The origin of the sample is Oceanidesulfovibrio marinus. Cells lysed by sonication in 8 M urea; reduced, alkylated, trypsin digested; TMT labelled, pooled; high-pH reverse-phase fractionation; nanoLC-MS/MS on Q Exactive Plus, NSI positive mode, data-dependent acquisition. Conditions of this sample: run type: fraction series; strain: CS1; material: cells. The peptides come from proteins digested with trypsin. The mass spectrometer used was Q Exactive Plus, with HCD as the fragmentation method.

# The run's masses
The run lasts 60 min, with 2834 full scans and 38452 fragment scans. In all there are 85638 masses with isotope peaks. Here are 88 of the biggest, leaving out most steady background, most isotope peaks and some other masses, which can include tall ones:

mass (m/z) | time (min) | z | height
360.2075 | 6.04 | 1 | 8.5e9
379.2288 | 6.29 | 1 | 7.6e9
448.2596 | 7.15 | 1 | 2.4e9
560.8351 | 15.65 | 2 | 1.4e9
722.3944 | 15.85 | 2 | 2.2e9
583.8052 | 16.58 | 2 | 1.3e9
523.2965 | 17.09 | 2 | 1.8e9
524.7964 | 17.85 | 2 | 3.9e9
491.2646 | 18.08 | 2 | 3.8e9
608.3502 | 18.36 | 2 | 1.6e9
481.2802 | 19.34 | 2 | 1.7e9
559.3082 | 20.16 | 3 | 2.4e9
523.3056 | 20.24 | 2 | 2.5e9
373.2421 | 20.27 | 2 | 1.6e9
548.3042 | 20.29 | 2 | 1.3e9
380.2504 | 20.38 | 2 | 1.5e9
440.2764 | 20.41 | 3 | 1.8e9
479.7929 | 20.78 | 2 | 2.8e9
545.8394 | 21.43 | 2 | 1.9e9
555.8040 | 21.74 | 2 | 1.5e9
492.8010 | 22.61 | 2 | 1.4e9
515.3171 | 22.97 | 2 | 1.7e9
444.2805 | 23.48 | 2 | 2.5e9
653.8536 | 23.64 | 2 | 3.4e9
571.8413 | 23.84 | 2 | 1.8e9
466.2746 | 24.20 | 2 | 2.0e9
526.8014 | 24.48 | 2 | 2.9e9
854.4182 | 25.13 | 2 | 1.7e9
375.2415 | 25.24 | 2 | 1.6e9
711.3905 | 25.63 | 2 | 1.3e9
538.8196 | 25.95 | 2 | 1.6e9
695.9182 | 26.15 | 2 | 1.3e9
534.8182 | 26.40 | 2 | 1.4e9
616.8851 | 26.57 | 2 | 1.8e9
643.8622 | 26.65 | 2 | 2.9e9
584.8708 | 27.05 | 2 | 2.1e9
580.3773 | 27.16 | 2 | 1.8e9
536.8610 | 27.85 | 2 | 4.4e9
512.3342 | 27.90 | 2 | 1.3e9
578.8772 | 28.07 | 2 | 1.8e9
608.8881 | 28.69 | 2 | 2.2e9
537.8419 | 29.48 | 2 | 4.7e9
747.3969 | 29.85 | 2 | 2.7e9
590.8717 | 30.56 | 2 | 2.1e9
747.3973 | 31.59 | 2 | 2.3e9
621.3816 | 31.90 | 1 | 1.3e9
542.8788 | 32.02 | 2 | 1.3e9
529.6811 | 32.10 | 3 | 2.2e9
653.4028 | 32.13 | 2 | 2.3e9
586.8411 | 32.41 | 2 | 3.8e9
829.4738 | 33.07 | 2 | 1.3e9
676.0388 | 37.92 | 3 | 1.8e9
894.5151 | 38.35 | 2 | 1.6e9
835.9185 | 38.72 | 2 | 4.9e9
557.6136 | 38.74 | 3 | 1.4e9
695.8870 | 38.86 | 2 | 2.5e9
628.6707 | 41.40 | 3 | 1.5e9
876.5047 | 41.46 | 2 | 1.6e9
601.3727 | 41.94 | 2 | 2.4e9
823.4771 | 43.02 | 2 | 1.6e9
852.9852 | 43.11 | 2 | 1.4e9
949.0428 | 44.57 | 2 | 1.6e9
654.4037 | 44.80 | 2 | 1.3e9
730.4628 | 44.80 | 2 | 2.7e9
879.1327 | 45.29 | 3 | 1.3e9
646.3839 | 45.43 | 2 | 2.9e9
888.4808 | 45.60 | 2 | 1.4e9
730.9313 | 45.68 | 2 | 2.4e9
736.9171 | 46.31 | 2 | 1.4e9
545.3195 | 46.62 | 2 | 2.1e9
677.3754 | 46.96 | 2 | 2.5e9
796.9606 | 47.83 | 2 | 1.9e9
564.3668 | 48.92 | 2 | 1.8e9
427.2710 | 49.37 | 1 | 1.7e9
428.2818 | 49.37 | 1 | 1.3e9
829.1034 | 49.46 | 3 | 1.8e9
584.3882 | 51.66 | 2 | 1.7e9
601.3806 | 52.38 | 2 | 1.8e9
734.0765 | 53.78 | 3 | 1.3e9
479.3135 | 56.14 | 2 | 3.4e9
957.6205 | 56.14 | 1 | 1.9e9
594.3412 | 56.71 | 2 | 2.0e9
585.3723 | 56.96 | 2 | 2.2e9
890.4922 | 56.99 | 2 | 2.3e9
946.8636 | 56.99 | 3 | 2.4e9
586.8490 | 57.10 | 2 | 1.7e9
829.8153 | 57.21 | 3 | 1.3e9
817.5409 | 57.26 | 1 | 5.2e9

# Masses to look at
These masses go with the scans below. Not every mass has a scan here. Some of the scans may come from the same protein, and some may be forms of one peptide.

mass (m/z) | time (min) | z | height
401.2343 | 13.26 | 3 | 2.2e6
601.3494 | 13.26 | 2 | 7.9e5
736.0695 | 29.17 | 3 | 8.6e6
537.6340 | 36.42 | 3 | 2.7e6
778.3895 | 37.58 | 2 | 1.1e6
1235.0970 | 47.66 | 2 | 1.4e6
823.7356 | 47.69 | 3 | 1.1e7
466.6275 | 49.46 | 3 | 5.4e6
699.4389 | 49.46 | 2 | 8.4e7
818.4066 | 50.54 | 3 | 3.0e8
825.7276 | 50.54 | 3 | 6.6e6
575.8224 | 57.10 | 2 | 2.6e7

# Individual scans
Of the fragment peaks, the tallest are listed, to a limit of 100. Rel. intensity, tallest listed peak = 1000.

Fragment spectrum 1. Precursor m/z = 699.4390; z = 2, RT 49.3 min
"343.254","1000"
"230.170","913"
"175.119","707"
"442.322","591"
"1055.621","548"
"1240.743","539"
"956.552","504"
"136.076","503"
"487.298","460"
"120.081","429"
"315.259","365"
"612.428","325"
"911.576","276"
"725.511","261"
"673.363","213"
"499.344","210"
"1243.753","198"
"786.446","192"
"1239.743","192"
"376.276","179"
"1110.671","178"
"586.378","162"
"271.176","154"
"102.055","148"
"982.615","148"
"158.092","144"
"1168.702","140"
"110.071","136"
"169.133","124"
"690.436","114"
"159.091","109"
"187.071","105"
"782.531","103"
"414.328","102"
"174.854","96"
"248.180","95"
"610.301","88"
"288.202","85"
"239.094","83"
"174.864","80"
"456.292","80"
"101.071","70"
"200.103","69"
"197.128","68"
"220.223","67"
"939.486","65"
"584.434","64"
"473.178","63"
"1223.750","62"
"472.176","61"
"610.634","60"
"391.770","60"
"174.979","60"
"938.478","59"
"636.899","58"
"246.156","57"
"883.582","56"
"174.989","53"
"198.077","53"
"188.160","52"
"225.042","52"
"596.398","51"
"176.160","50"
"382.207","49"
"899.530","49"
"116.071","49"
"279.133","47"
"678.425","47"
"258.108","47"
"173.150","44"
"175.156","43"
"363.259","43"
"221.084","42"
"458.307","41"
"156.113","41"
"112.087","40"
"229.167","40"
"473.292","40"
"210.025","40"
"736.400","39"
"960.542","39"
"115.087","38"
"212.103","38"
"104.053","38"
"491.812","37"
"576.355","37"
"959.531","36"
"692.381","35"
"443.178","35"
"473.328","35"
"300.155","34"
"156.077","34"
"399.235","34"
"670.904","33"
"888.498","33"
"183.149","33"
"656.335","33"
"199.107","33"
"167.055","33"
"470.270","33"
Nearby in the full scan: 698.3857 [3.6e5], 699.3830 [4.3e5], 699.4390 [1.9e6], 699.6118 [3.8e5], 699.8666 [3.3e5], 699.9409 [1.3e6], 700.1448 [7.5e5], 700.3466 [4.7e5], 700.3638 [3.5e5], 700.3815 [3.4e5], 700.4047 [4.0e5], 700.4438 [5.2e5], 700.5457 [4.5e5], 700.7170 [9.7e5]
Peptide call: [TMT6plex]-LVGLLGEAQLR
Reliability: 99%
Not ruled out: none in contention
Labelled peaks:
| m/z | ion |
|---|---|
| 175.119 | y1 |
| 288.202 | y2 |
| 487.298 | y4 |
| 673.363 | y6 |
| 786.446 | y7 |
| 899.530 | y8 |
| 956.552 | y9 |
| 1055.621 | y10 |
| 343.254 | b1 |
| 442.322 | b2 |
| 499.344 | b3 |
| 612.428 | b4 |
| 725.511 | b5 |
| 782.531 | b6 |
| 911.576 | b7 |
| 982.615 | b8 |
| 1110.671 | b9 |
| 1223.750 | b10 |
| 158.092 | y1-NH3 |
| 271.176 | y2-NH3 |
| 399.235 | y3-NH3 |
| 470.270 | y4-NH3 |
| 656.335 | y6-NH3 |
| 315.259 | a1 |
| 414.328 | a2 |
| 584.434 | a4 |
| 883.582 | a7 |
| 690.436 | parent-H2O^2+ |
| 187.071 | int(GE) |
| 200.103 | int(AQ) |
| 258.108 | int(GEA) |
| 300.155 | int(LGE) |
| 101.071 | Imm-Q |
| 102.055 | Imm-E |
| 112.087 | Imm-R-NH3 |
| 230.170 | cleaved tag |

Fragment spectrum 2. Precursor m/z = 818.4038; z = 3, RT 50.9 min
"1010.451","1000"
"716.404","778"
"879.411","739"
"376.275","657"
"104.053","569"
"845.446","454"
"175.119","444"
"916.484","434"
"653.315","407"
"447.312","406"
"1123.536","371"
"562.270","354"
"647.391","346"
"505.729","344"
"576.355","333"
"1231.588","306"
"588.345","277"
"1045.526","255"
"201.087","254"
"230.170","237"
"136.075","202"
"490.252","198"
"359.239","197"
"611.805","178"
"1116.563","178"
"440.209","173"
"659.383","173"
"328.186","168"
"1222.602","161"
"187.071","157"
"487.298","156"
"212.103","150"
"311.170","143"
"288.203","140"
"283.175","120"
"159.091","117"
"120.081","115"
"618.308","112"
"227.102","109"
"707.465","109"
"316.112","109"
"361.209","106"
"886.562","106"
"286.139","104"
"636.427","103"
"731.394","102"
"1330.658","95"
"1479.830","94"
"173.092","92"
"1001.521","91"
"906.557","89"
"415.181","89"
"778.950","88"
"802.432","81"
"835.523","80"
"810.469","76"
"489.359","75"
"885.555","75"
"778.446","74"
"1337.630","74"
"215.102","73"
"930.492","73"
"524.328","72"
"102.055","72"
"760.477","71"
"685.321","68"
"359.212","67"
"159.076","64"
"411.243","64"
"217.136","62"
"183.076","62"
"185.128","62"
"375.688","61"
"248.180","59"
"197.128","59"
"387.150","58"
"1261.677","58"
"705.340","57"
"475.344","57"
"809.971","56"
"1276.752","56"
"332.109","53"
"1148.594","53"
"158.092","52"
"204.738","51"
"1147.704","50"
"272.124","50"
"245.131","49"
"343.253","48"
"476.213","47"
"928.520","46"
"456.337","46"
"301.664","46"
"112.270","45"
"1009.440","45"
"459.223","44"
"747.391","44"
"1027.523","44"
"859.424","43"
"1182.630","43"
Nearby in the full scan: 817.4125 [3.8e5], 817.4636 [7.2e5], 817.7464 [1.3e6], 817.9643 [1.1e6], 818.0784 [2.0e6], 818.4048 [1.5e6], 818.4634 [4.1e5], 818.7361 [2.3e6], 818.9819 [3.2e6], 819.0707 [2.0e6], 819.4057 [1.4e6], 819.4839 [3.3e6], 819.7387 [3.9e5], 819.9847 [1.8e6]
Peptide call: [TMT6plex]-EMYPEMIVDAEAEGATQALR
Reliability: 99%
Not ruled out: none in contention
Labelled peaks:
| m/z | ion |
|---|---|
| 175.119 | y1 |
| 288.203 | y2 |
| 359.239 | y3 |
| 487.298 | y4 |
| 588.345 | y5 |
| 659.383 | y6 |
| 716.404 | y7 |
| 845.446 | y8 |
| 916.484 | y9 |
| 1045.526 | y10 |
| 1116.563 | y11 |
| 1231.588 | y12 |
| 1330.658 | y13 |
| 359.212 | b1 |
| 490.252 | b2 |
| 653.315 | b3 |
| 879.411 | b5 |
| 1010.451 | b6 |
| 1123.536 | b7 |
| 1222.602 | b8 |
| 1337.630 | b9 |
| 158.092 | y1-NH3 |
| 1027.523 | y10-H2O |
| 159.076 | int(DA-CO) |
| 173.092 | int(AT) |
| 183.076 | int(AE-H2O) |
| 185.128 | int(AL) |
| 187.071 | int(DA) |
| 201.087 | int(AE) |
| 215.102 | int(VD) |
| 217.136 | int(MI-CO) |
| 227.102 | int(PE) |
| 245.131 | int(MI) |
| 272.124 | int(AEA) |
| 286.139 | int(VDA) |
| 316.112 | int(DAE) |
| 328.186 | int(IVD) |
| 387.150 | int(DAEA) |
| 415.181 | int(VDAE) |
| 459.223 | int(MIVD) |
| 685.321 | int(PEMIVD) |
| 102.055 | Imm-E |
| 104.053 | Imm-M |
| 136.075 | Imm-Y |
| 230.170 | cleaved tag |

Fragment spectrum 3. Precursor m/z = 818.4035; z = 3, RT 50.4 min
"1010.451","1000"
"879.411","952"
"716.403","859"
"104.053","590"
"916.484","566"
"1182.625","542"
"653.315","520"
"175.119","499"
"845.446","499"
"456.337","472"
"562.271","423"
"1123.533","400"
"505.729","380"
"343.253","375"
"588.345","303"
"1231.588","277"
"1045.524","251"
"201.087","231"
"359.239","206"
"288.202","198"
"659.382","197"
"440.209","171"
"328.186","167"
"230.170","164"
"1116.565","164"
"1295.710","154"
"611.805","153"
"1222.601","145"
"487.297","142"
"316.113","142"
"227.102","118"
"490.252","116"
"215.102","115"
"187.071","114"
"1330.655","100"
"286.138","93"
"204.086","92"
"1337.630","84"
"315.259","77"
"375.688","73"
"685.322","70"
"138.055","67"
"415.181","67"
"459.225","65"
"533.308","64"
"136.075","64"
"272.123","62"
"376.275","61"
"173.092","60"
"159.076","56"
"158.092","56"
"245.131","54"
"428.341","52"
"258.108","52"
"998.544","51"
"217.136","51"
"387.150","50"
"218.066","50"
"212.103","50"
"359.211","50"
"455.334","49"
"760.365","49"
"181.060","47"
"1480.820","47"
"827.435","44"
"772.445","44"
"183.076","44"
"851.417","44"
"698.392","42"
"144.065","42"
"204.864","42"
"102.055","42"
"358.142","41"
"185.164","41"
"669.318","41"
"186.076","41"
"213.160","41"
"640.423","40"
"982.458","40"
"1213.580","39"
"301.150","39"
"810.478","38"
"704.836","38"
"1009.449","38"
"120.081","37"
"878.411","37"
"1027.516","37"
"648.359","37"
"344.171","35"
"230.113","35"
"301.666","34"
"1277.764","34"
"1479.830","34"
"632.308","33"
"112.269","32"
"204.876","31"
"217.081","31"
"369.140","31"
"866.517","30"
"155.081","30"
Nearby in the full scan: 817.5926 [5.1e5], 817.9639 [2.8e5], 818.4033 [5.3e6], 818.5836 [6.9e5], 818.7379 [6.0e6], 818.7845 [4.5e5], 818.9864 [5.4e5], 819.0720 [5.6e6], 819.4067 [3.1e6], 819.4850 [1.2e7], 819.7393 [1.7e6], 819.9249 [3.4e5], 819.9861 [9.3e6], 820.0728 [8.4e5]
Same precursor as scan 2. Recurring here: that scan's y6, y7, y8, y9, y10, y11, y12 and y13.
Peptide call: [TMT6plex]-EMYPEMIVDAEAEGATQALR
Reliability: 99%
Not ruled out: none in contention
Labelled peaks:
| m/z | ion |
|---|---|
| 175.119 | y1 |
| 288.202 | y2 |
| 359.239 | y3 |
| 487.297 | y4 |
| 588.345 | y5 |
| 659.382 | y6 |
| 716.403 | y7 |
| 845.446 | y8 |
| 916.484 | y9 |
| 1045.524 | y10 |
| 1116.565 | y11 |
| 1231.588 | y12 |
| 1330.655 | y13 |
| 359.211 | b1 |
| 490.252 | b2 |
| 653.315 | b3 |
| 879.411 | b5 |
| 1010.451 | b6 |
| 1123.533 | b7 |
| 1222.601 | b8 |
| 1337.630 | b9 |
| 158.092 | y1-NH3 |
| 698.392 | y7-H2O |
| 827.435 | y8-H2O |
| 1027.516 | y10-H2O |
| 1213.580 | y12-H2O |
| 851.417 | a5 |
| 982.458 | a6 |
| 155.081 | int(AT-H2O) |
| 159.076 | int(DA-CO) |
| 173.092 | int(AT) |
| 183.076 | int(AE-H2O) |
| 185.164 | int(IV-CO) |
| 187.071 | int(DA) |
| 201.087 | int(AE) |
| 212.103 | int(TQ-H2O) |
| 213.160 | int(IV) |
| 215.102 | int(VD) |
| 217.136 | int(MI-CO) |
| 227.102 | int(PE) |
| 230.113 | int(TQ) |
| 245.131 | int(MI) |
| 258.108 | int(AEG) |
| 272.123 | int(AEA) |
| 286.138 | int(VDA) |
| 301.150 | int(ATQ) |
| 316.113 | int(DAE) |
| 328.186 | int(IVD) |
| 358.142 | int(PEM) |
| 387.150 | int(DAEA) |
| 415.181 | int(VDAE) |
| 459.225 | int(MIVD) |
| 685.322 | int(PEMIVD) |
| 102.055 | Imm-E |
| 104.053 | Imm-M |
| 136.075 | Imm-Y |
| 230.170 | cleaved tag |

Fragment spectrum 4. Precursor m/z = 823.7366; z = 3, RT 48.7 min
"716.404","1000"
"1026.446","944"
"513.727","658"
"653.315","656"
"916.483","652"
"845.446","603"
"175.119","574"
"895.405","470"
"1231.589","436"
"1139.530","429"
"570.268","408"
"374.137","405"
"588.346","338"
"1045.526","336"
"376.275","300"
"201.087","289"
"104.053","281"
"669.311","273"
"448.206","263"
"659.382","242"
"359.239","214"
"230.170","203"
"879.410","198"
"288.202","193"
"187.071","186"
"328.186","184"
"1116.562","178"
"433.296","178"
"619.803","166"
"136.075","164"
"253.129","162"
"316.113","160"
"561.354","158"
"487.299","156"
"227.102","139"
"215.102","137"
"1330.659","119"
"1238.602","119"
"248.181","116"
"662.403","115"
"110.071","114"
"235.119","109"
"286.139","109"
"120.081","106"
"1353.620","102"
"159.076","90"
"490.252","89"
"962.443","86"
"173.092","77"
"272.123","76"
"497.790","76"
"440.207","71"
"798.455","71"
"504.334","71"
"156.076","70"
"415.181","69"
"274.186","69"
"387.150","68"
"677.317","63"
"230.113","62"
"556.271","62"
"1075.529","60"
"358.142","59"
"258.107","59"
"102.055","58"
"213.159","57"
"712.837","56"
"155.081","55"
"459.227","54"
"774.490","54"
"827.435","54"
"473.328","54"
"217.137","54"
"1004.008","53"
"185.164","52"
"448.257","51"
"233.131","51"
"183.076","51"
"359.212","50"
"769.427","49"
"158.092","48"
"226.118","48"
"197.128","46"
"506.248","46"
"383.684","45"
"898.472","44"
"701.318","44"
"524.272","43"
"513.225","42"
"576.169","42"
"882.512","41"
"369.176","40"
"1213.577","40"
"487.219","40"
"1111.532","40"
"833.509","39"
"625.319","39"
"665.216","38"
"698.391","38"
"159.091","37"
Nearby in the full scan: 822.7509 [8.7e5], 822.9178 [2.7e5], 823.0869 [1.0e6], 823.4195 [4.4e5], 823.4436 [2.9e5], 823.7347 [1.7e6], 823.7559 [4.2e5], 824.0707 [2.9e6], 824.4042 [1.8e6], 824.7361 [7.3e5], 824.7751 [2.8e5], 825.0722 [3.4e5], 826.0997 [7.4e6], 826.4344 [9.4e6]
Against scan 2, this peptide measures about 16.00 Da heavier. The peaks in common include scan 2's y6, y7, y8, y9, y10, y11, y12 and y13. Shifted by that mass: scan 2's b2 to 506.248, b3 to 669.311, b5 to 895.405, b6 to 1026.446, b7 to 1139.530.
Peptide call: [TMT6plex]-EM[Oxidation]YPEMIVDAEAEGATQALR
Reliability: 95%
Not ruled out: none in contention
Labelled peaks:
| m/z | ion |
|---|---|
| 175.119 | y1 |
| 288.202 | y2 |
| 359.239 | y3 |
| 487.299 | y4 |
| 588.346 | y5 |
| 659.382 | y6 |
| 716.404 | y7 |
| 845.446 | y8 |
| 916.483 | y9 |
| 1045.526 | y10 |
| 1116.562 | y11 |
| 1231.589 | y12 |
| 1330.659 | y13 |
| 359.212 | b1 |
| 506.248 | b2 |
| 669.311 | b3 |
| 895.405 | b5 |
| 1026.446 | b6 |
| 1139.530 | b7 |
| 1238.602 | b8 |
| 1353.620 | b9 |
| 158.092 | y1-NH3 |
| 698.391 | y7-H2O |
| 827.435 | y8-H2O |
| 898.472 | y9-H2O |
| 1213.577 | y12-H2O |
| 962.443 | b6-CH4SO |
| 1075.529 | b7-CH4SO |
| 1111.532 | a7 |
| 155.081 | int(AT-H2O) |
| 159.076 | int(DA-CO) |
| 173.092 | int(AT) |
| 183.076 | int(AE-H2O) |
| 185.164 | int(IV-CO) |
| 187.071 | int(DA) |
| 201.087 | int(AE) |
| 213.159 | int(IV) |
| 215.102 | int(VD) |
| 227.102 | int(PE) |
| 230.113 | int(TQ) |
| 258.107 | int(AEG) |
| 272.123 | int(AEA) |
| 286.139 | int(VDA) |
| 316.113 | int(DAE) |
| 328.186 | int(IVD) |
| 358.142 | int(PEM) |
| 387.150 | int(DAEA) |
| 415.181 | int(VDAE) |
| 459.227 | int(MIVD) |
| 102.055 | Imm-E |
| 104.053 | Imm-M |
| 136.075 | Imm-Y |
| 230.170 | cleaved tag |

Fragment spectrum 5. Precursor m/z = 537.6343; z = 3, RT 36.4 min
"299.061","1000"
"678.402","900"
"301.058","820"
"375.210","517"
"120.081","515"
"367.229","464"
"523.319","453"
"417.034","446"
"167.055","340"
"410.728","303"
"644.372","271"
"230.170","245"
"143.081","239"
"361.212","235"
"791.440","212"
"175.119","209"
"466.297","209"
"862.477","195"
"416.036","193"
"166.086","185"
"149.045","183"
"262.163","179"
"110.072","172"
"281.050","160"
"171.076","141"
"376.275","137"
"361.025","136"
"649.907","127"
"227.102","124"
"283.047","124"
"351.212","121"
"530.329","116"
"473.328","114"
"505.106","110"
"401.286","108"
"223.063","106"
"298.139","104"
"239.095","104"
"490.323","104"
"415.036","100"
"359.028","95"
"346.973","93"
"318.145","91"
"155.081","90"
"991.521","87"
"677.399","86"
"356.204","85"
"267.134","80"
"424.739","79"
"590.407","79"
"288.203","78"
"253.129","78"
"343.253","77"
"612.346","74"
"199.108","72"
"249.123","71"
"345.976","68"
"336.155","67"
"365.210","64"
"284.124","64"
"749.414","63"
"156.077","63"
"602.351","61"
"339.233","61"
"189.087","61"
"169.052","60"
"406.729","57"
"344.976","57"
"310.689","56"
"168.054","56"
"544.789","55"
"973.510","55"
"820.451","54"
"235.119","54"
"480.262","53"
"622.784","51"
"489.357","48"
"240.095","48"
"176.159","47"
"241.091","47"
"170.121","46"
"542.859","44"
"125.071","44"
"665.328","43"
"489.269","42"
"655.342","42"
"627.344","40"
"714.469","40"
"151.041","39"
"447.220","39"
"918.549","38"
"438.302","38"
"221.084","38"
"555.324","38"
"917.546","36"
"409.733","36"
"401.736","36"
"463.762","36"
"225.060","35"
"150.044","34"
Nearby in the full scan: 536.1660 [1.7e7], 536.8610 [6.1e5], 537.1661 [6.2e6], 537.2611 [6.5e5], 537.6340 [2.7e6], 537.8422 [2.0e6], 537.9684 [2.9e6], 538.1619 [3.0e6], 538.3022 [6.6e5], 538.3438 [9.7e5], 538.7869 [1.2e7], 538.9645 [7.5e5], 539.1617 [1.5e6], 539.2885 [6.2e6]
Peptide call: [TMT6plex]-HVGPEAFNELIR
Reliability: 99%
Not ruled out: none in contention
Labelled peaks:
| m/z | ion |
|---|---|
| 175.119 | y1 |
| 288.203 | y2 |
| 401.286 | y3 |
| 530.329 | y4 |
| 644.372 | y5 |
| 791.440 | y6 |
| 862.477 | y7 |
| 991.521 | y8 |
| 544.789 | y9^2+ |
| 367.229 | b1 |
| 466.297 | b2 |
| 523.319 | b3 |
| 262.163 | b3^2+ |
| 310.689 | b4^2+ |
| 749.414 | b5 |
| 375.210 | b5^2+ |
| 820.451 | b6 |
| 410.728 | b6^2+ |
| 627.344 | y5-NH3 |
| 973.510 | y8-H2O |
| 339.233 | a1 |
| 438.302 | a2 |
| 284.124 | int(GPE) |
| 298.139 | int(PEA) |
| 110.072 | Imm-H |
| 120.081 | Imm-F |
| 230.170 | cleaved tag |

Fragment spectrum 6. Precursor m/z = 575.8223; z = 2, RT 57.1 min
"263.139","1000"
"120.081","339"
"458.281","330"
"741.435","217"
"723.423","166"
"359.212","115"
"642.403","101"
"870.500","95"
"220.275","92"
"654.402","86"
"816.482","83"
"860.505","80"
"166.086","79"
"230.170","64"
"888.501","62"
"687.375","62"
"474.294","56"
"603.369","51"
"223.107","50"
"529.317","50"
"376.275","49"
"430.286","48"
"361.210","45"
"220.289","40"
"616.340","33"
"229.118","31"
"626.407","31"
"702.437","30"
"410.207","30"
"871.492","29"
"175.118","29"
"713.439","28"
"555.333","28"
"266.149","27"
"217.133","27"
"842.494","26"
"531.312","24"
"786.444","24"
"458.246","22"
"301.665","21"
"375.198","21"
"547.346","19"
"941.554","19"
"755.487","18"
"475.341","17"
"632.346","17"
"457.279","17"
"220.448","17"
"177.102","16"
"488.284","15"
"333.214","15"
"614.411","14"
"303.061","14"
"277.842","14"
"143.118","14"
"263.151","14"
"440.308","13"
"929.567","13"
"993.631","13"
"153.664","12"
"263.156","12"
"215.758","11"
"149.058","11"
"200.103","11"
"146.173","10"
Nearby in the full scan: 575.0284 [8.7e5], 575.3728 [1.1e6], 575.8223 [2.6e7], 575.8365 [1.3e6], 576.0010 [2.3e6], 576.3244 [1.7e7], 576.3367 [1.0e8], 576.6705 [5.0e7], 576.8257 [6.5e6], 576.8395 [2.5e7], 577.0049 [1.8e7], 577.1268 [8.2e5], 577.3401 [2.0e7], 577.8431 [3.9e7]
Peptide call: [TMT6plex]-EVPVSFPF
Reliability: 99%
Not ruled out: none in contention
Labelled peaks:
| m/z | ion |
|---|---|
| 166.086 | y1 |
| 263.139 | y2 |
| 410.207 | y3 |
| 359.212 | b1 |
| 458.281 | b2 |
| 555.333 | b3 |
| 654.402 | b4 |
| 741.435 | b5 |
| 888.501 | b6 |
| 723.423 | b5-H2O |
| 430.286 | a2 |
| 626.407 | a4 |
| 713.439 | a5 |
| 860.505 | a6 |
| 120.081 | Imm-F |
| 230.170 | cleaved tag |

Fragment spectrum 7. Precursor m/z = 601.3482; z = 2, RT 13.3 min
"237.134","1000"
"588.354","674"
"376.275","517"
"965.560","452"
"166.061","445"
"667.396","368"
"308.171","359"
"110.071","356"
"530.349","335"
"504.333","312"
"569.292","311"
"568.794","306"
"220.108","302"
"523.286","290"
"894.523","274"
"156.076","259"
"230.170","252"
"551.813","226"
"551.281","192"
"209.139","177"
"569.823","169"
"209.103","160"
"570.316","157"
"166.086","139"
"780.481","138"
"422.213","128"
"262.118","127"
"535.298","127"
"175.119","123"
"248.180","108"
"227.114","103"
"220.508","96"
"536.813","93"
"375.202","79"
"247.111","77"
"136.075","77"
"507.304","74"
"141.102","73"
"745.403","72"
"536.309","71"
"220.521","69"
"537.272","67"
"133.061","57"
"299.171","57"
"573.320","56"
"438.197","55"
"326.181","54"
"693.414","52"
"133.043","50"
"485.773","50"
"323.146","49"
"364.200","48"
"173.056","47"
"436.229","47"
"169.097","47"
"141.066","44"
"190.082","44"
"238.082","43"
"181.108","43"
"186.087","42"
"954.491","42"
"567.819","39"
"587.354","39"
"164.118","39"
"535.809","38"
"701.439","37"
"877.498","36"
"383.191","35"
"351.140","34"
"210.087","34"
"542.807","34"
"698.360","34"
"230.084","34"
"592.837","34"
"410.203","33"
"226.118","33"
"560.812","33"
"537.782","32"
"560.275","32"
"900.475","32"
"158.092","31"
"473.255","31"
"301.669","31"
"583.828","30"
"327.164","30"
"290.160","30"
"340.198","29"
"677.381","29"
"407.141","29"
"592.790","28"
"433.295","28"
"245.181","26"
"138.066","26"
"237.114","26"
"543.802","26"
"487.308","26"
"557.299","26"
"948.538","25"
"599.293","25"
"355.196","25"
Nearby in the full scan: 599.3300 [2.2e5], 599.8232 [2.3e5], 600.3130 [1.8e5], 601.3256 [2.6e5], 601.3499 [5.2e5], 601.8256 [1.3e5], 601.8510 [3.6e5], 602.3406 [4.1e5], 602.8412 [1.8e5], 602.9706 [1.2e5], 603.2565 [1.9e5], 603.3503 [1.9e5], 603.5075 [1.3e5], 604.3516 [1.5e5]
Peptide call: VHANLYQK[TMT6plex]
Reliability: 99%
Not ruled out: none in contention
Labelled peaks:
| m/z | ion |
|---|---|
| 376.275 | y1 |
| 504.333 | y2 |
| 667.396 | y3 |
| 780.481 | y4 |
| 894.523 | y5 |
| 965.560 | y6 |
| 551.813 | y7^2+ |
| 237.134 | b2 |
| 308.171 | b3 |
| 422.213 | b4 |
| 535.298 | b5 |
| 698.360 | b6 |
| 487.308 | y2-NH3 |
| 877.498 | y5-NH3 |
| 948.538 | y6-NH3 |
| 290.160 | b3-H2O |
| 209.139 | a2 |
| 507.304 | a5 |
| 592.837 | parent-NH3^2+ |
| 299.171 | int(ANL) |
| 323.146 | int(HAN) |
| 436.229 | int(HANL) |
| 110.071 | Imm-H |
| 136.075 | Imm-Y |
| 230.170 | cleaved tag |

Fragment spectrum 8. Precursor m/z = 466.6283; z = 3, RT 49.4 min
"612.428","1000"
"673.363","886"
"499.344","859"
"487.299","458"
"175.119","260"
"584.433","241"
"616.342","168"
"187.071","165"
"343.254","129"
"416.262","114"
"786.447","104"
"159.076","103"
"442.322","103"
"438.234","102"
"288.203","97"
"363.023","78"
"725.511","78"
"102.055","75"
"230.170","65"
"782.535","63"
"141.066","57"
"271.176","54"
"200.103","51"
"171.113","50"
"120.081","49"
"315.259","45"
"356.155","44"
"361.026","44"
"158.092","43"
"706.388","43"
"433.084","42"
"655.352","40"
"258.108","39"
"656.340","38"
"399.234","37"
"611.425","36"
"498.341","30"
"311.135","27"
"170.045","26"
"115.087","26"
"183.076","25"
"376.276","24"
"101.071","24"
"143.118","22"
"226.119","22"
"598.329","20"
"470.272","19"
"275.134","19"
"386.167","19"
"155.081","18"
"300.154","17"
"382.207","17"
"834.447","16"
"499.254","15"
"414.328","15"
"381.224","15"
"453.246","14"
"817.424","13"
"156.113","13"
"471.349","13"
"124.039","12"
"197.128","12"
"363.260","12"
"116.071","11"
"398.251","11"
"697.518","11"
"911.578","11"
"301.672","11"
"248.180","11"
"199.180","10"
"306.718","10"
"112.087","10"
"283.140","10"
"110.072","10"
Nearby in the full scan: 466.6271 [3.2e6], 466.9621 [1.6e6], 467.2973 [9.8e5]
Same neutral mass as scan 1, in a different charge state and at about the same time. Shared peaks include that scan's b5, b6, b7, y1, y2, y4, y6 and y7.
Peptide call: [TMT6plex]-LVGLLGEAQLR
Reliability: 99%
Not ruled out: none in contention
Labelled peaks:
| m/z | ion |
|---|---|
| 175.119 | y1 |
| 288.203 | y2 |
| 416.262 | y3 |
| 487.299 | y4 |
| 616.342 | y5 |
| 673.363 | y6 |
| 786.447 | y7 |
| 343.254 | b1 |
| 442.322 | b2 |
| 499.344 | b3 |
| 612.428 | b4 |
| 725.511 | b5 |
| 782.535 | b6 |
| 911.578 | b7 |
| 158.092 | y1-NH3 |
| 271.176 | y2-NH3 |
| 398.251 | y3-H2O |
| 399.234 | y3-NH3 |
| 470.272 | y4-NH3 |
| 598.329 | y5-H2O |
| 655.352 | y6-H2O |
| 656.340 | y6-NH3 |
| 315.259 | a1 |
| 414.328 | a2 |
| 471.349 | a3 |
| 584.433 | a4 |
| 697.518 | a5 |
| 143.118 | int(GL-CO) |
| 159.076 | int(GE-CO) |
| 171.113 | int(GL) |
| 187.071 | int(GE) |
| 200.103 | int(AQ) |
| 258.108 | int(GEA) |
| 300.154 | int(LGE) |
| 386.167 | int(GEAQ) |
| 101.071 | Imm-Q |
| 102.055 | Imm-E |
| 112.087 | Imm-R-NH3 |
| 230.170 | cleaved tag |

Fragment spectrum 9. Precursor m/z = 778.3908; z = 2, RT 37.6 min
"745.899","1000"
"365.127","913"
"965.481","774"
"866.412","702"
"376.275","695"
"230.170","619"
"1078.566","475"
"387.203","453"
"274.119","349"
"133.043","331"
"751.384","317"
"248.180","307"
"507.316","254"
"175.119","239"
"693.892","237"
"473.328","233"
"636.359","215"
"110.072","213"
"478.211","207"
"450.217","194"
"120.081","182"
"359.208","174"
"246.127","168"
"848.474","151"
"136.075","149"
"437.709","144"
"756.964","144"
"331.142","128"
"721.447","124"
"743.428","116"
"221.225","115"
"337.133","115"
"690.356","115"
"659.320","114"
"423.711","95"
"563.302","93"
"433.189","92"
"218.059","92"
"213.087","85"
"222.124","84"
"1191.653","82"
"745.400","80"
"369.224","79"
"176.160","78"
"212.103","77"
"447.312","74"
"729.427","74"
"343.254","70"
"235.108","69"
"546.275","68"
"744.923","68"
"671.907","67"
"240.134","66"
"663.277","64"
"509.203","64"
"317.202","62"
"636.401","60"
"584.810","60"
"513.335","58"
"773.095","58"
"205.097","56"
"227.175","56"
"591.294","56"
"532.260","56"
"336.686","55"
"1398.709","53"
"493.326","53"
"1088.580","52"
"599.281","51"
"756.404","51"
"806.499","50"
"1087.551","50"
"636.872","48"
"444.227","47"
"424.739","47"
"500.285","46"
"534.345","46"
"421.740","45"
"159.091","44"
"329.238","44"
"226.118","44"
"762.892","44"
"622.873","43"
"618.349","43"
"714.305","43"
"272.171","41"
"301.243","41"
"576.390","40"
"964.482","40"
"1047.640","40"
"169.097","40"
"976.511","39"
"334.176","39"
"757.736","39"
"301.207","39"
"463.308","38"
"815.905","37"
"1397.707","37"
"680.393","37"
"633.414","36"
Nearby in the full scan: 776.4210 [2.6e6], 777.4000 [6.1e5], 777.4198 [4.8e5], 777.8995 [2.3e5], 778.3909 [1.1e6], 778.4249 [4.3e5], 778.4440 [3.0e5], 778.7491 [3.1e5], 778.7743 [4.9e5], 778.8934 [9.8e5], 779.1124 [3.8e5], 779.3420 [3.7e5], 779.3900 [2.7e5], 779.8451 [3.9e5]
Peptide call: FGC[Carbamidomethyl]IIVDDEMK[TMT6plex]
Reliability: 99%
Not ruled out: none in contention
Labelled peaks:
| m/z | ion |
|---|---|
| 376.275 | y1 |
| 507.316 | y2 |
| 636.359 | y3 |
| 751.384 | y4 |
| 866.412 | y5 |
| 965.481 | y6 |
| 1078.566 | y7 |
| 1191.653 | y8 |
| 205.097 | b2 |
| 365.127 | b3 |
| 478.211 | b4 |
| 591.294 | b5 |
| 618.349 | y3-H2O |
| 337.133 | a3 |
| 450.217 | a4 |
| 563.302 | a5 |
| 331.142 | int(GC[Carbamidomethyl]I) |
| 387.203 | int(C[Carbamidomethyl]II) |
| 444.227 | int(GC[Carbamidomethyl]II) |
| 120.081 | Imm-F |
| 133.043 | Imm-C(cam) |
| 230.170 | cleaved tag |

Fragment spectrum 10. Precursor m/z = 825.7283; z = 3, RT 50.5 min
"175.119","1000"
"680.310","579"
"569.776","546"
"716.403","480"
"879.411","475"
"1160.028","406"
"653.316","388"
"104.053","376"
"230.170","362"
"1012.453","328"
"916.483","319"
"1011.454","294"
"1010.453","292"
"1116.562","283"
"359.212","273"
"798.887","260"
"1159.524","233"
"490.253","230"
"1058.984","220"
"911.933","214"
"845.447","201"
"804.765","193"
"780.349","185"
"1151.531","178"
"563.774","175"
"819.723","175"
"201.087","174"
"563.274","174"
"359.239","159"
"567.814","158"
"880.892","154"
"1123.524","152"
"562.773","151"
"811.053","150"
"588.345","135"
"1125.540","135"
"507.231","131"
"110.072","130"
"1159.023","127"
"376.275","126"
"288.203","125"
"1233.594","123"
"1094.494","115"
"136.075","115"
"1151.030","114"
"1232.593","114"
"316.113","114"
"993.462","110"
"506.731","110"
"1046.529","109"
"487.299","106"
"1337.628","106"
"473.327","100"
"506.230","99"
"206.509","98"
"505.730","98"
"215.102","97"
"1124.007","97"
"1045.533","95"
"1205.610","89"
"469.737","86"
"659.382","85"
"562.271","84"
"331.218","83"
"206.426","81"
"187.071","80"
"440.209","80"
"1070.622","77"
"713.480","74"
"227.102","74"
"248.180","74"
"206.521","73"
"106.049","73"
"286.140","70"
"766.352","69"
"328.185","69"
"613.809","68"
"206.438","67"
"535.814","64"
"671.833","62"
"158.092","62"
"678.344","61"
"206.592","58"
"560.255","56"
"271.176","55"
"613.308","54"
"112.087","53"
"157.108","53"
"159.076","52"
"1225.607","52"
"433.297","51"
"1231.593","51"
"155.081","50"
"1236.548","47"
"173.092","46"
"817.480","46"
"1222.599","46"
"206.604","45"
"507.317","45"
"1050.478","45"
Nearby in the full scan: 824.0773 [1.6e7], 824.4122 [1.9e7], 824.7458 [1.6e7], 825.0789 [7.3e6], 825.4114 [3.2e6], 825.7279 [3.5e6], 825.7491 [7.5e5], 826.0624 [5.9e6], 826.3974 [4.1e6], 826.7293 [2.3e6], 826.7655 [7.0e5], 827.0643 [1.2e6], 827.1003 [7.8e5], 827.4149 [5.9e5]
Compared with scan 2, the neutral mass is about 21.97 Da heavier. Recurring here: scan 2's y4, y5, y6, y7, y8, y9, y10 and y11.
Peptide call: [TMT6plex]-EMYPEMIVDAEAEGATQALR and a sodium ion in place of a proton (+21.982 Da), position not fixed by the fragments
Reliability: 90%
Not ruled out: none in contention
Labelled peaks:
| m/z | ion |
|---|---|
| 175.119 | y1 |
| 288.203 | y2 |
| 359.239 | y3 |
| 487.299 | y4 |
| 588.345 | y5 |
| 659.382 | y6 |
| 716.403 | y7 |
| 845.447 | y8 |
| 916.483 | y9 |
| 1045.533 | y10 |
| 1116.562 | y11 |
| 798.887 | y15^2+ |
| 911.933 | y17^2+ |
| 993.462 | y18^2+ |
| 1058.984 | y19^2+ |
| 359.212 | b1 |
| 490.253 | b2 |
| 653.316 | b3 |
| 879.411 | b5 |
| 1010.453 | b6 |
| 1222.599 | b8 |
| 157.108 | y1-H2O |
| 158.092 | y1-NH3 |
| 271.176 | y2-NH3 |
| 1236.548 | y12-NH3 |
| 1050.478 | y19-NH3^2+ |
| 331.218 | a1 |
| 819.723 | parent-H2O^3+ |
| 155.081 | int(AT-H2O) |
| 159.076 | int(EG-CO) |
| 173.092 | int(AT) |
| 187.071 | int(EG) |
| 201.087 | int(AE) |
| 227.102 | int(PE) |
| 104.053 | Imm-M |
| 112.087 | Imm-R-NH3 |
| 136.075 | Imm-Y |
| 230.170 | cleaved tag |
| 1011.454 | b6 isotope |
| 1012.453 | b6 2nd isotope |
| 1046.529 | y10 isotope |

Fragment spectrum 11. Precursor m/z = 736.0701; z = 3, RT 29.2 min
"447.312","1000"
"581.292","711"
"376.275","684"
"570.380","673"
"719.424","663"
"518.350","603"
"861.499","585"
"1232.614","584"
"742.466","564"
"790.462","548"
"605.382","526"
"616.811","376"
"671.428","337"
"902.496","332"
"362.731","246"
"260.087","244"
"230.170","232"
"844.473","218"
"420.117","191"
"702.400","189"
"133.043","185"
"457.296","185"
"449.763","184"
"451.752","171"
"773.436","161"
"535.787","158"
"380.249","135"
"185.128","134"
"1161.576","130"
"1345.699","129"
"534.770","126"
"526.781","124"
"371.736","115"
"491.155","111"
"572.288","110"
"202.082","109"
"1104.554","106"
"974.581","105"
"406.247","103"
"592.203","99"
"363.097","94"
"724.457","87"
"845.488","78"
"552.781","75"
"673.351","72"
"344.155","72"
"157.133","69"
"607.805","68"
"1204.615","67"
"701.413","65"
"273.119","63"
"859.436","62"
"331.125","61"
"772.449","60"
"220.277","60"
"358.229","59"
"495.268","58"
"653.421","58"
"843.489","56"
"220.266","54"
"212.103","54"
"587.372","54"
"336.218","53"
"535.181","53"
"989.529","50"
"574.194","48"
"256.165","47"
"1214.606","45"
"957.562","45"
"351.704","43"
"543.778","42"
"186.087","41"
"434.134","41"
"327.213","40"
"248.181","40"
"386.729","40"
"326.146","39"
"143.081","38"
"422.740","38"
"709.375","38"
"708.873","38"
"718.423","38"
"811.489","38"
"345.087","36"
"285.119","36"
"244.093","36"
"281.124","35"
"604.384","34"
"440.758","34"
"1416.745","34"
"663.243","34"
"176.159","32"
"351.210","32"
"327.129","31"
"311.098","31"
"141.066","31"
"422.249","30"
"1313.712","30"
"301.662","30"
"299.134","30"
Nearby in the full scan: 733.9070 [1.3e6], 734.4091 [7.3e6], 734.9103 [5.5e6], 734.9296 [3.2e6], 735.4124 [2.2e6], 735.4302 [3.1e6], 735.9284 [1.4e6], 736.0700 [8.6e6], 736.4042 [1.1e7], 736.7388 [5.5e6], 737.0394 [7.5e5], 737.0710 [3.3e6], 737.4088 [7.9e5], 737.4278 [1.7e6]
Peptide call: [TMT6plex]-QVITAC[Carbamidomethyl]SDGAIAANSAAK[TMT6plex]
Reliability: 99%
Not ruled out: none in contention
Labelled peaks:
| m/z | ion |
|---|---|
| 376.275 | y1 |
| 447.312 | y2 |
| 518.350 | y3 |
| 605.382 | y4 |
| 719.424 | y5 |
| 790.462 | y6 |
| 861.499 | y7 |
| 974.581 | y8 |
| 358.229 | b1 |
| 457.296 | b2 |
| 570.380 | b3 |
| 671.428 | b4 |
| 742.466 | b5 |
| 902.496 | b6 |
| 989.529 | b7 |
| 1104.554 | b8 |
| 1161.576 | b9 |
| 1232.614 | b10 |
| 1345.699 | b11 |
| 1416.745 | b12 |
| 587.372 | y4-H2O |
| 701.413 | y5-H2O |
| 702.400 | y5-NH3 |
| 351.210 | y5-H2O^2+ |
| 351.704 | y5-NH3^2+ |
| 772.449 | y6-H2O |
| 773.436 | y6-NH3 |
| 386.729 | y6-H2O^2+ |
| 843.489 | y7-H2O |
| 844.473 | y7-NH3 |
| 422.249 | y7-H2O^2+ |
| 422.740 | y7-NH3^2+ |
| 957.562 | y8-NH3 |
| 653.421 | b4-H2O |
| 724.457 | b5-H2O |
| 1214.606 | b10-H2O |
| 1204.615 | a10 |
| 143.081 | int(AA) |
| 157.133 | int(AI-CO) |
| 185.128 | int(AI) |
| 186.087 | int(AN) |
| 202.082 | int(NS) |
| 244.093 | int(DGA) |
| 256.165 | int(AIA) |
| 260.087 | int(SDG) |
| 273.119 | int(ANS) |
| 331.125 | int(SDGA) |
| 344.155 | int(AANS) |
| 345.087 | int(C[Carbamidomethyl]SD-H2O) |
| 363.097 | int(C[Carbamidomethyl]SD) |
| 420.117 | int(C[Carbamidomethyl]SDG) |
| 434.134 | int(AC[Carbamidomethyl]SD) |
| 133.043 | Imm-C(cam) |
| 230.170 | cleaved tag |

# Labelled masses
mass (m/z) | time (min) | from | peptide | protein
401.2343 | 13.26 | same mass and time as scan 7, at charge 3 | VHANLYQK[TMT6plex] | Rubrerythrin family protein (A0A6P1ZDZ5)
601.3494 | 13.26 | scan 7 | VHANLYQK[TMT6plex] | Rubrerythrin family protein (A0A6P1ZDZ5)
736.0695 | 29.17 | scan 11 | [TMT6plex]-QVITAC[Carbamidomethyl]SDGAIAANSAAK[TMT6plex] | FAD-binding protein (A0ABX6NM56)
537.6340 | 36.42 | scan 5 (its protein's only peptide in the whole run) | [TMT6plex]-HVGPEAFNELIR | Class I SAM-dependent methyltransferase (A0ABX6NFA6) (rests on one peptide)
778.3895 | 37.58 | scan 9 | FGC[Carbamidomethyl]IIVDDEMK[TMT6plex] | FAD-binding protein (A0ABX6NM56)
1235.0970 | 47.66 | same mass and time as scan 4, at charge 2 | [TMT6plex]-EM[Oxidation]YPEMIVDAEAEGATQALR | Rubrerythrin family protein (A0A6P1ZDZ5)
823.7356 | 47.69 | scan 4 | [TMT6plex]-EM[Oxidation]YPEMIVDAEAEGATQALR | Rubrerythrin family protein (A0A6P1ZDZ5)
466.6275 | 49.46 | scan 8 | [TMT6plex]-LVGLLGEAQLR | TlpA family protein disulfide reductase (A0ABX6NFK9)
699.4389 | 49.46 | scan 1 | [TMT6plex]-LVGLLGEAQLR | TlpA family protein disulfide reductase (A0ABX6NFK9)
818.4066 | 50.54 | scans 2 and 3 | [TMT6plex]-EMYPEMIVDAEAEGATQALR | Rubrerythrin family protein (A0A6P1ZDZ5)
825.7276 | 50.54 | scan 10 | [TMT6plex]-EMYPEMIVDAEAEGATQALR, carrying a sodium ion in place of a proton (+21.982 Da) at an undetermined site | Rubrerythrin family protein (A0A6P1ZDZ5)
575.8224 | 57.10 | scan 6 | [TMT6plex]-EVPVSFPF | TlpA family protein disulfide reductase (A0ABX6NFK9)

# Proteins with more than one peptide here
- Scans 1, 6 and 8: 2 peptides of TlpA family protein disulfide reductase (E8L03_06325, A0ABX6NFK9). These scans cover residues 125-132 and 163-173 of its 184 residues.
- Scans 2, 3, 4, 7 and 10: 2 peptides of Rubrerythrin family protein (DQK91_17010, A0A6P1ZDZ5). These scans cover residues 82-101 and 112-119 of its 164 residues.
- Scans 9 and 11: 2 peptides of FAD-binding protein (E8L03_13125, A0ABX6NM56). These scans cover residues 255-265 and 284-301 of its 308 residues.